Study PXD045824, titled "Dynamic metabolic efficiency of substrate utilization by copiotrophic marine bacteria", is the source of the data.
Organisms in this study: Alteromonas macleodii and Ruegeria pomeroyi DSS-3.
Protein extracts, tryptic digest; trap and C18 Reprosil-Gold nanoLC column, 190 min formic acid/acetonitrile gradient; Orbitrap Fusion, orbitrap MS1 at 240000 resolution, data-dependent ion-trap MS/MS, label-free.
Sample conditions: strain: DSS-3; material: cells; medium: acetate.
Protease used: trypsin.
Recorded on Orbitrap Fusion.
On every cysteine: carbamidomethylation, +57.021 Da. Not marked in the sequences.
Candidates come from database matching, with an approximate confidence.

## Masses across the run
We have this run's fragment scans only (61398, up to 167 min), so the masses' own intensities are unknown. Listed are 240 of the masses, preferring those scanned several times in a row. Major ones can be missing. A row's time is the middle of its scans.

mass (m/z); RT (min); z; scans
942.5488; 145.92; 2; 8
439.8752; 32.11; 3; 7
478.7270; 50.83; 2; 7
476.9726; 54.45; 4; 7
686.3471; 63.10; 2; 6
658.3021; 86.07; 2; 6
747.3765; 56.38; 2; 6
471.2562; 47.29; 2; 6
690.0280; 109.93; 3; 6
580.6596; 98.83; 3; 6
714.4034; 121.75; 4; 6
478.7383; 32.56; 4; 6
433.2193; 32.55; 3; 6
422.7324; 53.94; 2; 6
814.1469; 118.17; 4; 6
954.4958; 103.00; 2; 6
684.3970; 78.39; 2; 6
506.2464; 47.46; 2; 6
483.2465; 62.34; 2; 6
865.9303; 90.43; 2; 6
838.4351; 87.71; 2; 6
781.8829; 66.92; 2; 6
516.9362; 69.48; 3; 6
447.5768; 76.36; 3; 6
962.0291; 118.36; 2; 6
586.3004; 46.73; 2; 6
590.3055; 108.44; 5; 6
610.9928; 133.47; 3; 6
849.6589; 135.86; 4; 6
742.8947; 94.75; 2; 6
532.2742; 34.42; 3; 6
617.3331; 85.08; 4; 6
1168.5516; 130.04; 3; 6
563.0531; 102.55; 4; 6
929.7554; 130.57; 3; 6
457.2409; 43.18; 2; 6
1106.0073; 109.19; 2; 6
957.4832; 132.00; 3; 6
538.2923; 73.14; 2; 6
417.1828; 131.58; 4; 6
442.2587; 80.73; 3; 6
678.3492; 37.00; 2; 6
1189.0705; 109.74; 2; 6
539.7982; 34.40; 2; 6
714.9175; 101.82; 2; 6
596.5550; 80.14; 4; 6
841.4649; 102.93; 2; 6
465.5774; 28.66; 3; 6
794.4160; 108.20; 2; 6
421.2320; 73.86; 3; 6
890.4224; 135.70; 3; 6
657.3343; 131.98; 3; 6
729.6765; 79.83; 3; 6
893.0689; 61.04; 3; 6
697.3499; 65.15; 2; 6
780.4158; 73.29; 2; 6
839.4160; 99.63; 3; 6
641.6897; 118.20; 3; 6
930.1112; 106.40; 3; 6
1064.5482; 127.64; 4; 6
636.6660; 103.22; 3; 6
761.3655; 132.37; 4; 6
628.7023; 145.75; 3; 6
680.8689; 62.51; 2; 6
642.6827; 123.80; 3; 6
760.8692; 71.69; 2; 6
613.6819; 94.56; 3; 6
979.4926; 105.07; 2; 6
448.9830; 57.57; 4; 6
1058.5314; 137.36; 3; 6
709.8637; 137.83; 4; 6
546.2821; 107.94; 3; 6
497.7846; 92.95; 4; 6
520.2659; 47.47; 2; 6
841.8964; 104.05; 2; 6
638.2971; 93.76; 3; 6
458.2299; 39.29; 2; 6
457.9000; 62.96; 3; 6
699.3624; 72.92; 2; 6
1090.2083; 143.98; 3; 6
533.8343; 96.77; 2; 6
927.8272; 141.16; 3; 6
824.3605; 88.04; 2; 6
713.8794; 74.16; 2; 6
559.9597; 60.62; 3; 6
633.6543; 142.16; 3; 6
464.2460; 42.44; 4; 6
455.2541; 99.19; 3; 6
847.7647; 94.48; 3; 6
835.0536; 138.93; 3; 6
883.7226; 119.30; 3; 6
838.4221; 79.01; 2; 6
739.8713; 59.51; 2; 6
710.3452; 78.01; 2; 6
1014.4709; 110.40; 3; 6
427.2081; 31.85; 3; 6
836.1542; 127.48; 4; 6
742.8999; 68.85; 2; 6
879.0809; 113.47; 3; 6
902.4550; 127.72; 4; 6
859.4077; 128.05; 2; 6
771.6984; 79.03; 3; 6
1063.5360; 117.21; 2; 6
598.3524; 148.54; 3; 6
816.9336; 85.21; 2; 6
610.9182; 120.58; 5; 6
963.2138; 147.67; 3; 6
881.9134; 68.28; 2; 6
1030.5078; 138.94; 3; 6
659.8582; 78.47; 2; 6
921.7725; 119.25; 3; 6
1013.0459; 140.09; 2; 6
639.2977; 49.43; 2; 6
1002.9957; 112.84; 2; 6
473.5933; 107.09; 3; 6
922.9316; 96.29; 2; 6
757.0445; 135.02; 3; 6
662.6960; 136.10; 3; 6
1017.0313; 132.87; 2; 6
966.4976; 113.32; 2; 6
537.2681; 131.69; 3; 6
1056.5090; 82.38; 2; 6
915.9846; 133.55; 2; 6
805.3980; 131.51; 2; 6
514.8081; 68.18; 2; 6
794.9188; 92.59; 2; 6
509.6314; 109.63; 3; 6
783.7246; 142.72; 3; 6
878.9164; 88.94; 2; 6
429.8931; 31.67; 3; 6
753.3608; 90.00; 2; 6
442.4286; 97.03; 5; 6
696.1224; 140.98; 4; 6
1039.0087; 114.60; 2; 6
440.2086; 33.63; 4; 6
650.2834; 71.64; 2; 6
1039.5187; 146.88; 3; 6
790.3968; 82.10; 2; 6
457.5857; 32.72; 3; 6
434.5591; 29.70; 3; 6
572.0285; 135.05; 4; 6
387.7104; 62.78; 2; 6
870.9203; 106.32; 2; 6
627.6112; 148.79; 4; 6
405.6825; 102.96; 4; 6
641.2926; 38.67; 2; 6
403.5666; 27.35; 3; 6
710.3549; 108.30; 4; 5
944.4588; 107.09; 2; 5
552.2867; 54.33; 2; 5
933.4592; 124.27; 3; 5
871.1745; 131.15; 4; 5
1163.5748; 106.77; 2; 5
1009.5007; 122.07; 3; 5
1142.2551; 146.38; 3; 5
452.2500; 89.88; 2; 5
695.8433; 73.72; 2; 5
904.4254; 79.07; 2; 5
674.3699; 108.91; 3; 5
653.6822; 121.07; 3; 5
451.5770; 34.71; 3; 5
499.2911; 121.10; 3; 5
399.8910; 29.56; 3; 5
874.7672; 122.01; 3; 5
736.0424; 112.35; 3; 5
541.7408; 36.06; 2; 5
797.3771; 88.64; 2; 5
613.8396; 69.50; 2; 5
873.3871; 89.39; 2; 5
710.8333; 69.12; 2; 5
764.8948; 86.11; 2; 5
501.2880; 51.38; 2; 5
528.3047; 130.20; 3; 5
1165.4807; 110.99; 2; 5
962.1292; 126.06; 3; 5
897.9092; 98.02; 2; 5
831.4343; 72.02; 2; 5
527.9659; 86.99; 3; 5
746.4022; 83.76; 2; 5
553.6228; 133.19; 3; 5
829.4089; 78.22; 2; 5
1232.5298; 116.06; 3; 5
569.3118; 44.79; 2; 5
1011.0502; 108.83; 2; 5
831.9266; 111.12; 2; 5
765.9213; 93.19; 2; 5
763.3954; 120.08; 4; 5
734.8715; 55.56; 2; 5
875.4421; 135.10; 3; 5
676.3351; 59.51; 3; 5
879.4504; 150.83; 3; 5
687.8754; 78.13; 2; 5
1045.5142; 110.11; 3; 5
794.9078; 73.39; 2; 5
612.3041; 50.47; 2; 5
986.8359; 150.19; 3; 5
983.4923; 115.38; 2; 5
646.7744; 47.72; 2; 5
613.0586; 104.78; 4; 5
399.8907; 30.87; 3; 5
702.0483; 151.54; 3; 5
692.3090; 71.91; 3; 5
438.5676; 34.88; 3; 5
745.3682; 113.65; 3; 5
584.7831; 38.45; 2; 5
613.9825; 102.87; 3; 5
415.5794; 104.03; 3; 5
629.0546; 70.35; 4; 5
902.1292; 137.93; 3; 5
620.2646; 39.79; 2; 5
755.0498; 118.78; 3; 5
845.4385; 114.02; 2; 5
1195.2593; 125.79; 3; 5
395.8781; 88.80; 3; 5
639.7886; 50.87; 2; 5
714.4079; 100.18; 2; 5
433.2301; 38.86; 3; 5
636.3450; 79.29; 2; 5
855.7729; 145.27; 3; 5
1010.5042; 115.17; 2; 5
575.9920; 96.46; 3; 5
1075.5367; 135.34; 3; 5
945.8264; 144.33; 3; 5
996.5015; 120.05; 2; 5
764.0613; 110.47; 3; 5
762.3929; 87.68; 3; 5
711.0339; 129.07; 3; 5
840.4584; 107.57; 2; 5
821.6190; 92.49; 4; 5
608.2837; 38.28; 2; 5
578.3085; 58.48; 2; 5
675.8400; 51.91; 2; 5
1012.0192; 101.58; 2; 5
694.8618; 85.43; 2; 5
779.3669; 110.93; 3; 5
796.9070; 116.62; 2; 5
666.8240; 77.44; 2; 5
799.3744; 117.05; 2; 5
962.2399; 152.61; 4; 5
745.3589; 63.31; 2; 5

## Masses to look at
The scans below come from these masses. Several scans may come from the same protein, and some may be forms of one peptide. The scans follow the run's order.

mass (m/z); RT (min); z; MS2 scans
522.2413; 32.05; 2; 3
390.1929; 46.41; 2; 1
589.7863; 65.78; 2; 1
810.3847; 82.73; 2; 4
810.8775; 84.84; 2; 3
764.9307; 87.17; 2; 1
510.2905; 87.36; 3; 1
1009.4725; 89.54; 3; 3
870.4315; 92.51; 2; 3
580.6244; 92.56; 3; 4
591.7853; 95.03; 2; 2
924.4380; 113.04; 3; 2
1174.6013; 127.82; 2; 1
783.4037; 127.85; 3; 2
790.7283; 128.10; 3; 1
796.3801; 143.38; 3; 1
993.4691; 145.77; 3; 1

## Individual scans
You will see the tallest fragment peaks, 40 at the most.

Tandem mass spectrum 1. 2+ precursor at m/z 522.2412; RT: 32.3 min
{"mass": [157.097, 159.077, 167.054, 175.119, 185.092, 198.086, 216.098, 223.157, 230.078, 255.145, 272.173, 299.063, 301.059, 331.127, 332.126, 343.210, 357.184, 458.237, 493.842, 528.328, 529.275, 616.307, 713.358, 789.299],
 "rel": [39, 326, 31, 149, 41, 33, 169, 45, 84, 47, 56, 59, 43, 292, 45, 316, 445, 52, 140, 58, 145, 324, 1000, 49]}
Top hit: TGGDPSADAPR
Confidence: confident
Close rivals: none close
Protein: HNH domain-containing protein (SPOA0125, Q5LLA1)
Assigned peaks: y7 713.36; y7^2+ 357.18; b2 159.08; y6 616.31; y3 343.21; b4 331.13; b3 216.10; y1 175.12; y5 529.28; int GGD 230.08; y2 272.17; y4 458.24; y2-NH3 255.15; int PS 185.09; int PS-CO 157.10; b3-H2O 198.09

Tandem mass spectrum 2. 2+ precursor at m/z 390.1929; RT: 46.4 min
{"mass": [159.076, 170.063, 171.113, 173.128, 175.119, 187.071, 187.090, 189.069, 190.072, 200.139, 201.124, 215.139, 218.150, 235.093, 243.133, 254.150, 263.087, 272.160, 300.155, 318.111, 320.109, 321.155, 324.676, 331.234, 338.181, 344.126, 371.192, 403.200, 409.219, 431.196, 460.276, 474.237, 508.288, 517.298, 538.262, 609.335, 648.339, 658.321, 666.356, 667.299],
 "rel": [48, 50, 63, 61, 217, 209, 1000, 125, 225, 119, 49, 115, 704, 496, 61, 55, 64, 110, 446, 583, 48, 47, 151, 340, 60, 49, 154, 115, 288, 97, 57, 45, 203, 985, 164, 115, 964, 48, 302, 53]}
Top hit: MMGEIAK
Confidence: confident
Close rivals: none close
Protein: Thiamine pyrimidine synthase (SPO1788, Q5LSI0)
Assigned peaks: y5 517.30; y6 648.34; y2 218.15; int MGE 318.11; a2 235.09; int GEI 300.16; y3 331.23; int GE 187.07; int GEIA 371.19; y6^2+ 324.68; int MG 189.07; y2-H2O 200.14; int EI-CO 215.14; int MGEI 431.20; b2 263.09; int EI 243.13; y4 460.28; y2-NH3 201.12; b3 320.11; int GE-CO 159.08

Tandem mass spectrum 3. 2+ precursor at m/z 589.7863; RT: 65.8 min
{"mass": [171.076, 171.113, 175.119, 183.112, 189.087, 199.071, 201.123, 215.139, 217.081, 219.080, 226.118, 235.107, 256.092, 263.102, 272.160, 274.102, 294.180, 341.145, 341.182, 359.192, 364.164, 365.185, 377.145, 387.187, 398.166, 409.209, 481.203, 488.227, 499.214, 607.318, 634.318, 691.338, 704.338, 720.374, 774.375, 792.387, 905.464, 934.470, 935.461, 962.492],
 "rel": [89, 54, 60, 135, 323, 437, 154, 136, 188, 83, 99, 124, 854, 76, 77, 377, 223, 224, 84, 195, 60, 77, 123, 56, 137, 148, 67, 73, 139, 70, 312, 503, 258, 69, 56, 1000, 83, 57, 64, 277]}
Top hit: DTGITGPQDFK
Confidence: confident
Close rivals: none close
Protein: Thiamine pyrimidine synthase (SPO1788, Q5LSI0)
Assigned peaks: y7 792.39; b3-H2O 256.09; y6 691.34; b2-H2O 199.07; b3 274.10; a2 189.09; y5 634.32; y9 962.49; int PQD 341.15; y2 294.18; a4 359.19; b2 217.08; y3 409.21; int GPQD 398.17; int IT 215.14; int DF-CO 235.11; int PQ 226.12; y8 905.46; int TGI 272.16; int DF 263.10; b4 387.19; y7-H2O 774.38; int GI 171.11

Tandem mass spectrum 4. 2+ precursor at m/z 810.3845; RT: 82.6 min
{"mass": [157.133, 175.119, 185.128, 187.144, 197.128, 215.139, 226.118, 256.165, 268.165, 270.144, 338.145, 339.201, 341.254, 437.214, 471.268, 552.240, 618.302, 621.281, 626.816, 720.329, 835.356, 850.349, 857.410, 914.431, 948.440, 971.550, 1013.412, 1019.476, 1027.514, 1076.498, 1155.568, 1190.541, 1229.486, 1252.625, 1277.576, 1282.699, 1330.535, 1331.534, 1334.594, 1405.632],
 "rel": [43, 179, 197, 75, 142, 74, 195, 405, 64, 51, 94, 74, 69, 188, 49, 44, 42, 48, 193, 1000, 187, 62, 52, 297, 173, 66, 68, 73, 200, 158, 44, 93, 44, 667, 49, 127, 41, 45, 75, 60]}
Top hit: LTAGSNGALDPADFDR
Confidence: confident
Close rivals: none close
Protein: Thiamine pyrimidine synthase (SPO1788, Q5LSI0)
Assigned peaks: y6 720.33; int AL 185.13; y3 437.21; y7 835.36; y1 175.12; y8 948.44; y10 1076.50; b2-H2O 197.13; y11 1190.54; a2 187.14; y13 1334.59; b2 215.14; y9 1019.48; b3-H2O 268.17; y14 1405.63; y12 1277.58; y4 552.24; int AL-CO 157.13

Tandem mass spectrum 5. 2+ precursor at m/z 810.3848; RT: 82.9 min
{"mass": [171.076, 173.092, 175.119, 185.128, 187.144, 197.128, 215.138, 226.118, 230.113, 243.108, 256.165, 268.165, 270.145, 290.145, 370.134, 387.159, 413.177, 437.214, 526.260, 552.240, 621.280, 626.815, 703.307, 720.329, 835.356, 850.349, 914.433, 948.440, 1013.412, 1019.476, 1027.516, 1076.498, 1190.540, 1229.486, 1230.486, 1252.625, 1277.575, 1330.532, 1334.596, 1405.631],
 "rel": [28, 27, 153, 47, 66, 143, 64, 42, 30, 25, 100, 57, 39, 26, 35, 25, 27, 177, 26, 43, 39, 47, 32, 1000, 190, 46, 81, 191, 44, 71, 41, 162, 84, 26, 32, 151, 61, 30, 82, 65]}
The same precursor as scan 4 and at about the same time. The peaks in common include scan 4's y7, y8, y9, y10, y11, y12, y13 and y14.
Top hit: LTAGSNGALDPADFDR
Confidence: confident
Close rivals: none close
Protein: Thiamine pyrimidine synthase (SPO1788, Q5LSI0)
Assigned peaks: y6 720.33; y8 948.44; y7 835.36; y3 437.21; y10 1076.50; y1 175.12; b2-H2O 197.13; y11 1190.54; y13 1334.60; y9 1019.48; a2 187.14; y14 1405.63; b2 215.14; y12 1277.58; b3-H2O 268.17; int AL 185.13; y4 552.24; int TAG 230.11; int TA 173.09; y2 290.15; b6-H2O 526.26; int NGA 243.11

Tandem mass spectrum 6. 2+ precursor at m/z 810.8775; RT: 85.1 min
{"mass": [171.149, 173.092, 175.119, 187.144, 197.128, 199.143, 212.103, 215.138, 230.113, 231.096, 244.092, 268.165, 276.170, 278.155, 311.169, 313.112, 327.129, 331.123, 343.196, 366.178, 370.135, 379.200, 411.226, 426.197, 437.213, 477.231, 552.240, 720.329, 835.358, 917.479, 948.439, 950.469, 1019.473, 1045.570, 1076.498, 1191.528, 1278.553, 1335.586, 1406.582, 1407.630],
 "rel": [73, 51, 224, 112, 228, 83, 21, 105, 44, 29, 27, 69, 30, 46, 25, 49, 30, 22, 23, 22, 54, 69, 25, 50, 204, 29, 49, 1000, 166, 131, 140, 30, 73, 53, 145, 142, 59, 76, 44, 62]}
Against scan 5, this peptide measures about 0.99 Da heavier. Shared peaks include scan 5's y1, y3, y4, y6, y7, y8, y9 and y10. Shifted by that mass: scan 5's y11 to 1191.53, y12 to 1278.55, y13 to 1335.59.
Top hit: LTAGSN(+0.98)GALDPADFDR
Confidence: confident
Close rivals: none close
Protein: Thiamine pyrimidine synthase (SPO1788, Q5LSI0)
Assigned peaks: y6 720.33; b2-H2O 197.13; y1 175.12; y3 437.21; y7 835.36; y10 1076.50; y11 1191.53; y8 948.44; a2 187.14; b2 215.14; y13 1335.59; y9 1019.47; b3-H2O 268.17; y12 1278.55; int TA 173.09; y4 552.24; int TAG 230.11; int N(+0.98)GA 244.09; b4 343.20; int AGSN(+0.98) 331.12; int TAG-H2O 212.10

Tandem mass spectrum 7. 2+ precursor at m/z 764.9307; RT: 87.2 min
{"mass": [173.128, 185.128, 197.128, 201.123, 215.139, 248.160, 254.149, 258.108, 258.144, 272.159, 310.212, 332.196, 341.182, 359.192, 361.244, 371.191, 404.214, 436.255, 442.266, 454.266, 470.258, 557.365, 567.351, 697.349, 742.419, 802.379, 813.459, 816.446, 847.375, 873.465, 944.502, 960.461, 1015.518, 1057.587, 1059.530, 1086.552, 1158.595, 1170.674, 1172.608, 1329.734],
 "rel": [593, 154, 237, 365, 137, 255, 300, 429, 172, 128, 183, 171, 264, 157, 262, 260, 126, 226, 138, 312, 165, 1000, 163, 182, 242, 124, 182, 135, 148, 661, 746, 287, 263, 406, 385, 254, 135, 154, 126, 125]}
Top hit: TVGTLLAGGSDPVITK
Confidence: confident
Close rivals: none close
Protein: Thiamine pyrimidine synthase (SPO1788, Q5LSI0)
Assigned peaks: y5 557.37; y10 944.50; y9 873.47; a2 173.13; y11 1057.59; b2 201.12; b5-H2O 454.27; int GTL-H2O 254.15; b4-H2O 341.18; y3 361.24; y2 248.16; int PV 197.13; int PVI 310.21; b3 258.14; b6-H2O 567.35; b4 359.19; int LA 185.13; y12 1170.67; int TL 215.14; y8 816.45; int GTL 272.16
Further peaks fit a co-eluting peptide: AGELVVIENAEAEGK/2 at m/z 764.89, with b3 258.11; b4 371.19; y4 404.21; b5 470.26; y8 847.38; y9 960.46; y10 1059.53; y11 1158.60

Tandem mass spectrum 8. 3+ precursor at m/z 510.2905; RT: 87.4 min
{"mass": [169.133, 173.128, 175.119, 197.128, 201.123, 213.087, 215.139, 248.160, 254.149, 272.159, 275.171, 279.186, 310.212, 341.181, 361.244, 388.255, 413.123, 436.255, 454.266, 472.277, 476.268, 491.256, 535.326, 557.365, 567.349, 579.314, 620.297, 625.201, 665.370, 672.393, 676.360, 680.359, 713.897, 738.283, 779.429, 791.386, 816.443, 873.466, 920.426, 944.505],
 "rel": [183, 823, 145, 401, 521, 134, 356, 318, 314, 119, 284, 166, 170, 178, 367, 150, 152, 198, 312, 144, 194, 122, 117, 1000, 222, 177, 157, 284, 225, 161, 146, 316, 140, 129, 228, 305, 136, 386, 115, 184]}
The same neutral mass as scan 7, in a different charge state and at about the same time. Shared peaks include that scan's b2, y2, y3, y5, y8, y9 and y10.
Top hit: TVGTLLAGGSDPVITK
Confidence: confident
Close rivals: none close
Protein: Thiamine pyrimidine synthase (SPO1788, Q5LSI0)
Assigned peaks: y5 557.37; a2 173.13; b2 201.12; int PV 197.13; y9 873.47; y3 361.24; int TL 215.14; y2 248.16; int GTL-H2O 254.15; b5-H2O 454.27; b6-H2O 567.35; y10 944.51; int PV-CO 169.13; b4-H2O 341.18; int PVI 310.21; y5^2+ 279.19; y6 672.39; b5 472.28; y8 816.44; int DP 213.09; int GTL 272.16

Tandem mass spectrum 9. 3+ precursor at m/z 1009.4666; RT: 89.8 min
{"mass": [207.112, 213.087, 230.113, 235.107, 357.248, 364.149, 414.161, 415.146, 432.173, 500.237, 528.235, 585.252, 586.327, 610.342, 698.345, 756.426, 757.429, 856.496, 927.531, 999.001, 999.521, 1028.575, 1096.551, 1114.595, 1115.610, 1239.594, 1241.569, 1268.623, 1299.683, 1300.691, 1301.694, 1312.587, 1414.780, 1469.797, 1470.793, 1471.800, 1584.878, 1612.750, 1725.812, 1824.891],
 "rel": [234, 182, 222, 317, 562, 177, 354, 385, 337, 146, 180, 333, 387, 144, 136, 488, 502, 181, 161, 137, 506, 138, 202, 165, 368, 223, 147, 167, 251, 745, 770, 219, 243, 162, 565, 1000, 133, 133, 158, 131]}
Top hit: YAEANPDEAAGIVLDNDATGAQTEAHQVR
Confidence: fairly confident
Close rivals: none close
Protein: Thiamine pyrimidine synthase (SPO1788, Q5LSI0)
Assigned peaks: b2 235.11; a2 207.11; y24^2+ 1239.59; y10 1096.55; b3 364.15; y12 1268.62; y16 1725.81; y5 610.34; y17 1824.89

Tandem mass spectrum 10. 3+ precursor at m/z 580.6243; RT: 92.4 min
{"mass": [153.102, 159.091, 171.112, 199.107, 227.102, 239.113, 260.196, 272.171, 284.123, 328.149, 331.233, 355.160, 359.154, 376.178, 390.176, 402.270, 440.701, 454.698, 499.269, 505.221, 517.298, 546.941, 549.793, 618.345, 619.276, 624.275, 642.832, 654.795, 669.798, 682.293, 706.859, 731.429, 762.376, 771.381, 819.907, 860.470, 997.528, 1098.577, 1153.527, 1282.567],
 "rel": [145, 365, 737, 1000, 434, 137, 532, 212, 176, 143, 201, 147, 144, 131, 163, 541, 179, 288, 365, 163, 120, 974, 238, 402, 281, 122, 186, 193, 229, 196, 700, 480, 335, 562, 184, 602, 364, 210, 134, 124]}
Top hit: TPEGAWTHEITDAALK
Confidence: confident
Close rivals: none close
Protein: Thiamine pyrimidine synthase (SPO1788, Q5LSI0)
Assigned peaks: b2 199.11; y15^3+ 546.94; a2 171.11; y13^2+ 706.86; y8 860.47; y14^2+ 771.38; y4 402.27; y2 260.20; y7 731.43; int PE 227.10; y6 618.35; imm W 159.09; y9^2+ 499.27; y9 997.53; y14-H2O^2+ 762.38; y10^2+ 549.79; b12^2+ 669.80; y10 1098.58; y3 331.23; y11^2+ 642.83; y15^2+ 819.91; b8^2+ 440.70; int PEG 284.12; b9^2+ 505.22; int PEGA 355.16; int TDAA 359.15; b3 328.15; int TH 239.11; b6-H2O 624.28; y5 517.30

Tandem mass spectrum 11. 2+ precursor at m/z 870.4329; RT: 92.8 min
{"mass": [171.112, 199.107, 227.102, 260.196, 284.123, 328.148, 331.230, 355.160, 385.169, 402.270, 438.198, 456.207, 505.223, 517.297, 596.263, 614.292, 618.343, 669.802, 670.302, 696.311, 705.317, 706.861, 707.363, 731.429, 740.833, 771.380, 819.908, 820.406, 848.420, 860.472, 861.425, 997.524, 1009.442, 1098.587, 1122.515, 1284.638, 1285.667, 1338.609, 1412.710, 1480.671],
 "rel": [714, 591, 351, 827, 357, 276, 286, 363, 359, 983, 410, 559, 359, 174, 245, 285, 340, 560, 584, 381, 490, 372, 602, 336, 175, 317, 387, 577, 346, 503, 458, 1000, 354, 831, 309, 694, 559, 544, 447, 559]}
The same neutral mass as scan 10, at another charge and at about the same time. The peaks in common include that scan's y6, y7, y8, y9, y10, y13^2+, y14^2+ and y15^2+.
Top hit: TPEGAWTHEITDAALK
Confidence: confident
Close rivals: none close
Protein: Thiamine pyrimidine synthase (SPO1788, Q5LSI0)
Assigned peaks: y9 997.52; y4 402.27; y10 1098.59; y2 260.20; a2 171.11; y11 1284.64; y13^2+ M+1 707.36; b2 199.11; b12^2+ M+1 670.30; y15^2+ M+1 820.41; b12^2+ 669.80; b5 456.21; b14 1480.67; b12 1338.61; y8 860.47; b13^2+ 705.32; p-H2O^2+ 861.43; y13 1412.71; b5-H2O 438.20; y15^2+ 819.91; b13-H2O^2+ 696.31; y13^2+ 706.86; int PEGA 355.16; b4 385.17; b9^2+ 505.22; int PEG 284.12; b9 1009.44; int PE 227.10; y6 618.34; y7 731.43; y14^2+ 771.38; b10 1122.52; y3 331.23; b3 328.15; b14^2+ 740.83; y5 517.30

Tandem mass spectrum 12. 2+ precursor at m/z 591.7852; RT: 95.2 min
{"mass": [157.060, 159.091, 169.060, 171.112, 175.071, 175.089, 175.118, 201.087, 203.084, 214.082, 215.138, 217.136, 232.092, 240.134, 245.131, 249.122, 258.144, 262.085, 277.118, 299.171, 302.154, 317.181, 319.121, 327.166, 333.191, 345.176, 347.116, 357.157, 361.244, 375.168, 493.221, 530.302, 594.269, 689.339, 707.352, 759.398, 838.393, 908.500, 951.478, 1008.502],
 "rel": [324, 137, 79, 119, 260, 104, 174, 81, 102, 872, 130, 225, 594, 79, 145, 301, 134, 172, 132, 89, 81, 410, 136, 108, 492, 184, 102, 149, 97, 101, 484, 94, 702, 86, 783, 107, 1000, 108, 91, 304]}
Top hit: SSGLMLTCWK
Confidence: confident
Close rivals: none close
Protein: Thiamine pyrimidine synthase (SPO1788, Q5LSI0)
Assigned peaks: y6 838.39; b3-H2O 214.08; y5 707.35; y4 594.27; b3 232.09; y2 333.19; y3 493.22; a4 317.18; b2-H2O 157.06; y8 1008.50; b2 175.07; int LM-CO 217.14; b4 345.18; int TC 262.09; int LTC-H2O 357.16; int LM 245.13; imm W 159.09; int CW-CO 319.12; int SGL 258.14; int LT 215.14; int GL 171.11; b4-H2O 327.17; int CW 347.12; int LTC 375.17; y7 951.48; y5-H2O 689.34; int GLM 302.15; int SGL-H2O 240.13

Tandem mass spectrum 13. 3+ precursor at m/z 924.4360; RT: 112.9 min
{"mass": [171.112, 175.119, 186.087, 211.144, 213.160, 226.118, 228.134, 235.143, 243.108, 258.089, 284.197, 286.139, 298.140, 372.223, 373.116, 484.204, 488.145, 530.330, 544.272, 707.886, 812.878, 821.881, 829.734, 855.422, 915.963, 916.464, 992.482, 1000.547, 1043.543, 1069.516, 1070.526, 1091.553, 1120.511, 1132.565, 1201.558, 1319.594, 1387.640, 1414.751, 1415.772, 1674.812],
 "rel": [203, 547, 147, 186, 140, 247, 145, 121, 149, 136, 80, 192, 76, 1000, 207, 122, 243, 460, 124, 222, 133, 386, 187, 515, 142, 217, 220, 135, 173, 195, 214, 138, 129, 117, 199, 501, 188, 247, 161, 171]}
Top hit: AVDPCDDLNDELPLLVHPVDGDPQK
Confidence: fairly confident
Close rivals: none close
Protein: HNH domain-containing protein (SPOA0125, Q5LLA1)
Assigned peaks: y3 372.22; y8 855.42; y13 1414.75; int DPCD 488.15; y13^2+ 707.89; y9 992.48; int DPC 373.12; b2 171.11; b3 286.14; y10 1091.55; y5 544.27; int PVDGD 484.20

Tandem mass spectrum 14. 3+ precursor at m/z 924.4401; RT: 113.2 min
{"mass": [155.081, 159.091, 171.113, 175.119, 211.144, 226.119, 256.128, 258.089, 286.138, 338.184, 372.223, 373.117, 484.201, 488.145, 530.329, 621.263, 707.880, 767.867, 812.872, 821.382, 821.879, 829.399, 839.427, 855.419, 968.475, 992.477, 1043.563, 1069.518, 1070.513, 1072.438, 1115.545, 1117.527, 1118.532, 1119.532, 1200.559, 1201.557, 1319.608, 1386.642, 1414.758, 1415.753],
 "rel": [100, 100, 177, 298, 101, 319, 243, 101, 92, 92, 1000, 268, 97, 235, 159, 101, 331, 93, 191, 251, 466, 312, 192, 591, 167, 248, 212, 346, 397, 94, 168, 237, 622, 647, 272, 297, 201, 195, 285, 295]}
Same precursor as scan 13 and at about the same time. Shared peaks include that scan's b2, b3, y3, y8, y9, y13 and y13^2+.
Top hit: AVDPCDDLNDELPLLVHPVDGDPQK
Confidence: fairly confident
Close rivals: none close
Protein: HNH domain-containing protein (SPOA0125, Q5LLA1)
Assigned peaks: y3 372.22; y8 855.42; y13^2+ 707.88; y22^3+ 829.40; y13 M+1 1415.75; y13 1414.76; b22^2+ 1200.56; int DPC 373.12; y9 992.48; int DPCD 488.15; b2 171.11; int PVDGD 484.20; b3 286.14

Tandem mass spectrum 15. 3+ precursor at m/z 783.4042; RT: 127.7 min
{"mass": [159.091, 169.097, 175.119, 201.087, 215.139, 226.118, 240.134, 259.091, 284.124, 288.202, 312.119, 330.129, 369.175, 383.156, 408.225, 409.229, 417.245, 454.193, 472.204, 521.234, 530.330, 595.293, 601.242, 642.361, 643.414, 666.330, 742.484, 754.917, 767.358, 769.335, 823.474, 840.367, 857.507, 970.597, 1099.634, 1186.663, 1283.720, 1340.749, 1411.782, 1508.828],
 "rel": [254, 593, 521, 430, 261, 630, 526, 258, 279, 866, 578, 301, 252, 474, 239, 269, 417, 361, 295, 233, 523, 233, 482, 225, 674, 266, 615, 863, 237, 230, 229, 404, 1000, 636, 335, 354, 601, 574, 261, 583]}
Top hit: EEAAAEPAAPAGPSELDVLLEIR
Confidence: confident
Close rivals: none close
Protein: Large-conductance mechanosensitive channel (mscL, Q5LMR7)
Assigned peaks: y7 857.51; y2 288.20; y14^2+ 754.92; y5 643.41; y8 970.60; int PAG 226.12; y6 742.48; y11 1283.72; int PA 169.10; y14 1508.83; b3-H2O 312.12; y12 1340.75; int PAA 240.13; y4 530.33; y1 175.12; b6 601.24; b4-H2O 383.16; int EA 201.09; y3 417.25; b9 840.37; b5-H2O 454.19; y10 1186.66; y9 1099.63; b3 330.13; b5 472.20; y13 1411.78; b2 259.09; int AAEP 369.18; int PAAPA 408.23; b8 769.34; y11^2+ 642.36

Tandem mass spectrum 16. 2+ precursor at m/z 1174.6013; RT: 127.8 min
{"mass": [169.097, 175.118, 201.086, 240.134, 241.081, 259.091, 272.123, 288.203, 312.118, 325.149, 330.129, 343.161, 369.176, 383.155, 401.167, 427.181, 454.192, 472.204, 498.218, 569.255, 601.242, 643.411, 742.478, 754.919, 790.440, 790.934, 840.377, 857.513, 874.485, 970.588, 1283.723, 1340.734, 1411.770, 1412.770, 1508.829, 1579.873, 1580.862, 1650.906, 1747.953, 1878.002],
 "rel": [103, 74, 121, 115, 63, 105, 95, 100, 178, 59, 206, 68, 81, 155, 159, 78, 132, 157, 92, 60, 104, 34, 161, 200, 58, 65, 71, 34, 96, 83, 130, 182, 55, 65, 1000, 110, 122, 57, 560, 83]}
The same neutral mass as scan 15, in a different charge state and at about the same time. The peaks in common include that scan's y6, y7, y8, y11, y12, y13, y14 and y14^2+.
Top hit: EEAAAEPAAPAGPSELDVLLEIR
Confidence: confident
Close rivals: none close
Protein: Large-conductance mechanosensitive channel (mscL, Q5LMR7)
Assigned peaks: y14 1508.83; y17 1747.95; b3 330.13; y14^2+ 754.92; y12 1340.73; b3-H2O 312.12; y6 742.48; b4 401.17; b5 472.20; b4-H2O 383.16; b5-H2O 454.19; y11 1283.72; int EA 201.09; int PAA 240.13; y15 1579.87; b2 259.09; b6 601.24; int PA 169.10; y2 288.20; y17^2+ 874.49; int EAA 272.12; y8 970.59; int AAEP 369.18; y1 175.12; b9 840.38; int EAAA 343.16; y13 M+1 1412.77; b2-H2O 241.08; y15^2+ 790.44; y16 1650.91; y13 1411.77; y5 643.41; y7 857.51

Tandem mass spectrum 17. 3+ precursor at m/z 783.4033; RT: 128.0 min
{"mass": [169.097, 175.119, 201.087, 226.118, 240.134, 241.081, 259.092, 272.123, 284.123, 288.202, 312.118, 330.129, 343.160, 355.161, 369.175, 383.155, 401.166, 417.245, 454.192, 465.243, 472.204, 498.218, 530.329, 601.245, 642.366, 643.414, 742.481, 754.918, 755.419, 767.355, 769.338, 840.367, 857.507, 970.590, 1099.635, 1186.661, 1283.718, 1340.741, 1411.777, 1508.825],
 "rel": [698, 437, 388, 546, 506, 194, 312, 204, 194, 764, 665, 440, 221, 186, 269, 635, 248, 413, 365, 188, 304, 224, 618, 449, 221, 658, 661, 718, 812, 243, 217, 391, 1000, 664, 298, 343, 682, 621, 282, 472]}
Same neutral mass as scan 16, in a different charge state and at about the same time. The peaks in common include scan 16's y6, y7, y8, y11, y12, y13, y14 and y14^2+.
Top hit: EEAAAEPAAPAGPSELDVLLEIR
Confidence: confident
Close rivals: none close
Protein: Large-conductance mechanosensitive channel (mscL, Q5LMR7)
Assigned peaks: y7 857.51; y14^2+ M+1 755.42; y2 288.20; y14^2+ 754.92; int PA 169.10; y11 1283.72; b3-H2O 312.12; y8 970.59; y6 742.48; y5 643.41; b4-H2O 383.16; y12 1340.74; y4 530.33; int PAG 226.12; int PAA 240.13; y14 1508.83; b6 601.25; b3 330.13; y1 175.12; y3 417.25; b9 840.37; int EA 201.09; b5-H2O 454.19; y10 1186.66; b2 259.09; b5 472.20; y9 1099.64; y13 1411.78; int AAEP 369.18; b4 401.17; y11^2+ 642.37; int EAAA 343.16; b8 769.34; int EAA 272.12; b2-H2O 241.08; int PAAPAG 465.24

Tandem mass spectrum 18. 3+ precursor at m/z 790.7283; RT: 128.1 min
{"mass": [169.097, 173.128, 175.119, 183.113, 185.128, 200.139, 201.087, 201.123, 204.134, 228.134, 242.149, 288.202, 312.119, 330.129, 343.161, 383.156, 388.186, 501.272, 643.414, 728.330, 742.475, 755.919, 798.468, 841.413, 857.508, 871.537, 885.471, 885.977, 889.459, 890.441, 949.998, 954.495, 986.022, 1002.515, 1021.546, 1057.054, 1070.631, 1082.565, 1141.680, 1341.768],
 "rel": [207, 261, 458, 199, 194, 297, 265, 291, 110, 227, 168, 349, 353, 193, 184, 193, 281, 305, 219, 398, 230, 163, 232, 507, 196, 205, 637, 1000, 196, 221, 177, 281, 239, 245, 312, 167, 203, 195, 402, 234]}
Top hit: EEAAAEPAAPAGPSELDVLLEIR plus a sodium ion in place of a proton (+21.982 Da), site not determined
Confidence: tentative
Close rivals: none close
Protein: Large-conductance mechanosensitive channel (mscL, Q5LMR7), if the peptide is right
Assigned peaks: y17^2+ M+1 885.98; y17^2+ 885.47; y1 175.12; b3-H2O 312.12; y2 288.20; y6 742.48; y5 643.41; y7 857.51; b4-H2O 383.16; b3 330.13; int EAAA 343.16; y18^2+ 950.00

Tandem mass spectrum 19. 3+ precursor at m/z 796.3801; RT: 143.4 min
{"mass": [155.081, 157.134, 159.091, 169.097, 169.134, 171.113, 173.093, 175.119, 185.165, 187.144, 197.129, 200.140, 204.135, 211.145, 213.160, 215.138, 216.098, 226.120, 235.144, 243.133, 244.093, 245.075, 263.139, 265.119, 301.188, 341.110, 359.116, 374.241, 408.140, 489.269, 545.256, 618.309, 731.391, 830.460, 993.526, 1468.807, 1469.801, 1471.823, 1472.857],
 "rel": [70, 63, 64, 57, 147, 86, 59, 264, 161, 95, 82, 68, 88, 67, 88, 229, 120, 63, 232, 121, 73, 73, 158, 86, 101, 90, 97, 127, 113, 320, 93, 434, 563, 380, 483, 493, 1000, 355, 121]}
Top hit: YEDMGVATLEDGIYVLEDNLK
Confidence: fairly confident
Close rivals: none close
Protein: Thiamine pyrimidine synthase (SPO1788, Q5LSI0)
Assigned peaks: y6 731.39; y8 993.53; y5 618.31; y7 830.46; y4 489.27; y3 374.24; b3 408.14; a2 265.12

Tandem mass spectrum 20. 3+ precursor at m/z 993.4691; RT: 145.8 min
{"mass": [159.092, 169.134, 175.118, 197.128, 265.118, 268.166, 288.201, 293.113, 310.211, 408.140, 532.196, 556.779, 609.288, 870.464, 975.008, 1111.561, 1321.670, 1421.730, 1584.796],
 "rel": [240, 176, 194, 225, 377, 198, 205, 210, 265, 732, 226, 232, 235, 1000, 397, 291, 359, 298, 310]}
Top hit: YEDMGVATLEDGIYVLEDNLKDEAFK with an M+1 precursor
Confidence: tentative
Close rivals: YEDMGVATLEDGIYVLEDN(+0.98)LKDEAFK, doubtful
Protein: Thiamine pyrimidine synthase (SPO1788, Q5LSI0), if the peptide is right
Assigned peaks for the first candidate: b3 408.14; a2 265.12; y11 1321.67; y5 609.29; b2 293.11

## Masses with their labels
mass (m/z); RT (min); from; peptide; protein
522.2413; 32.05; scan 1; TGGDPSADAPR; HNH domain-containing protein (Q5LLA1)
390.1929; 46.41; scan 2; MMGEIAK; Thiamine pyrimidine synthase (Q5LSI0)
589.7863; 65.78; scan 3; DTGITGPQDFK; Thiamine pyrimidine synthase (Q5LSI0)
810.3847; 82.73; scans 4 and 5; LTAGSNGALDPADFDR; Thiamine pyrimidine synthase (Q5LSI0)
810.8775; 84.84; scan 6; LTAGSN(+0.98)GALDPADFDR; Thiamine pyrimidine synthase (Q5LSI0)
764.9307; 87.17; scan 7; TVGTLLAGGSDPVITK; Thiamine pyrimidine synthase (Q5LSI0)
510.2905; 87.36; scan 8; TVGTLLAGGSDPVITK; Thiamine pyrimidine synthase (Q5LSI0)
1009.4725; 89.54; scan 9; YAEANPDEAAGIVLDNDATGAQTEAHQVR; Thiamine pyrimidine synthase (Q5LSI0)
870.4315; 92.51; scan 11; TPEGAWTHEITDAALK; Thiamine pyrimidine synthase (Q5LSI0)
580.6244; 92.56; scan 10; TPEGAWTHEITDAALK; Thiamine pyrimidine synthase (Q5LSI0)
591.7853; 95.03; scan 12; SSGLMLTCWK; Thiamine pyrimidine synthase (Q5LSI0)
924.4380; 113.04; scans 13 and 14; AVDPCDDLNDELPLLVHPVDGDPQK; HNH domain-containing protein (Q5LLA1)
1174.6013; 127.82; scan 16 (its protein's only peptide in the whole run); EEAAAEPAAPAGPSELDVLLEIR; mscL (rests on one peptide)
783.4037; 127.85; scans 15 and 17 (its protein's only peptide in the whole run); EEAAAEPAAPAGPSELDVLLEIR; mscL (rests on one peptide)
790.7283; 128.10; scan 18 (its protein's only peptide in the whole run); EEAAAEPAAPAGPSELDVLLEIR, carrying a sodium ion in place of a proton (+21.982 Da) at an undetermined site (only a guess); mscL, if the peptide is right (rests on one peptide)
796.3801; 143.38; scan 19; YEDMGVATLEDGIYVLEDNLK; Thiamine pyrimidine synthase (Q5LSI0)
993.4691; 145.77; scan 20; YEDMGVATLEDGIYVLEDNLKDEAFK with an M+1 precursor (only a guess); Thiamine pyrimidine synthase (Q5LSI0), if the peptide is right

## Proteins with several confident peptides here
- Scans 1, 13 and 14: 2 peptides of HNH domain-containing protein (SPOA0125, Q5LLA1). These scans cover residues 150-174 and 287-297 of its 297 residues.
- Scans 2, 3, 4, 5, 6, 7, 8, 9, 10, 11, 12 and 19: 8 peptides of Thiamine pyrimidine synthase (SPO1788, Q5LSI0). These scans cover residues 141-161, 240-260 and 281-364 of its 364 residues. Scan 20 may belong here too.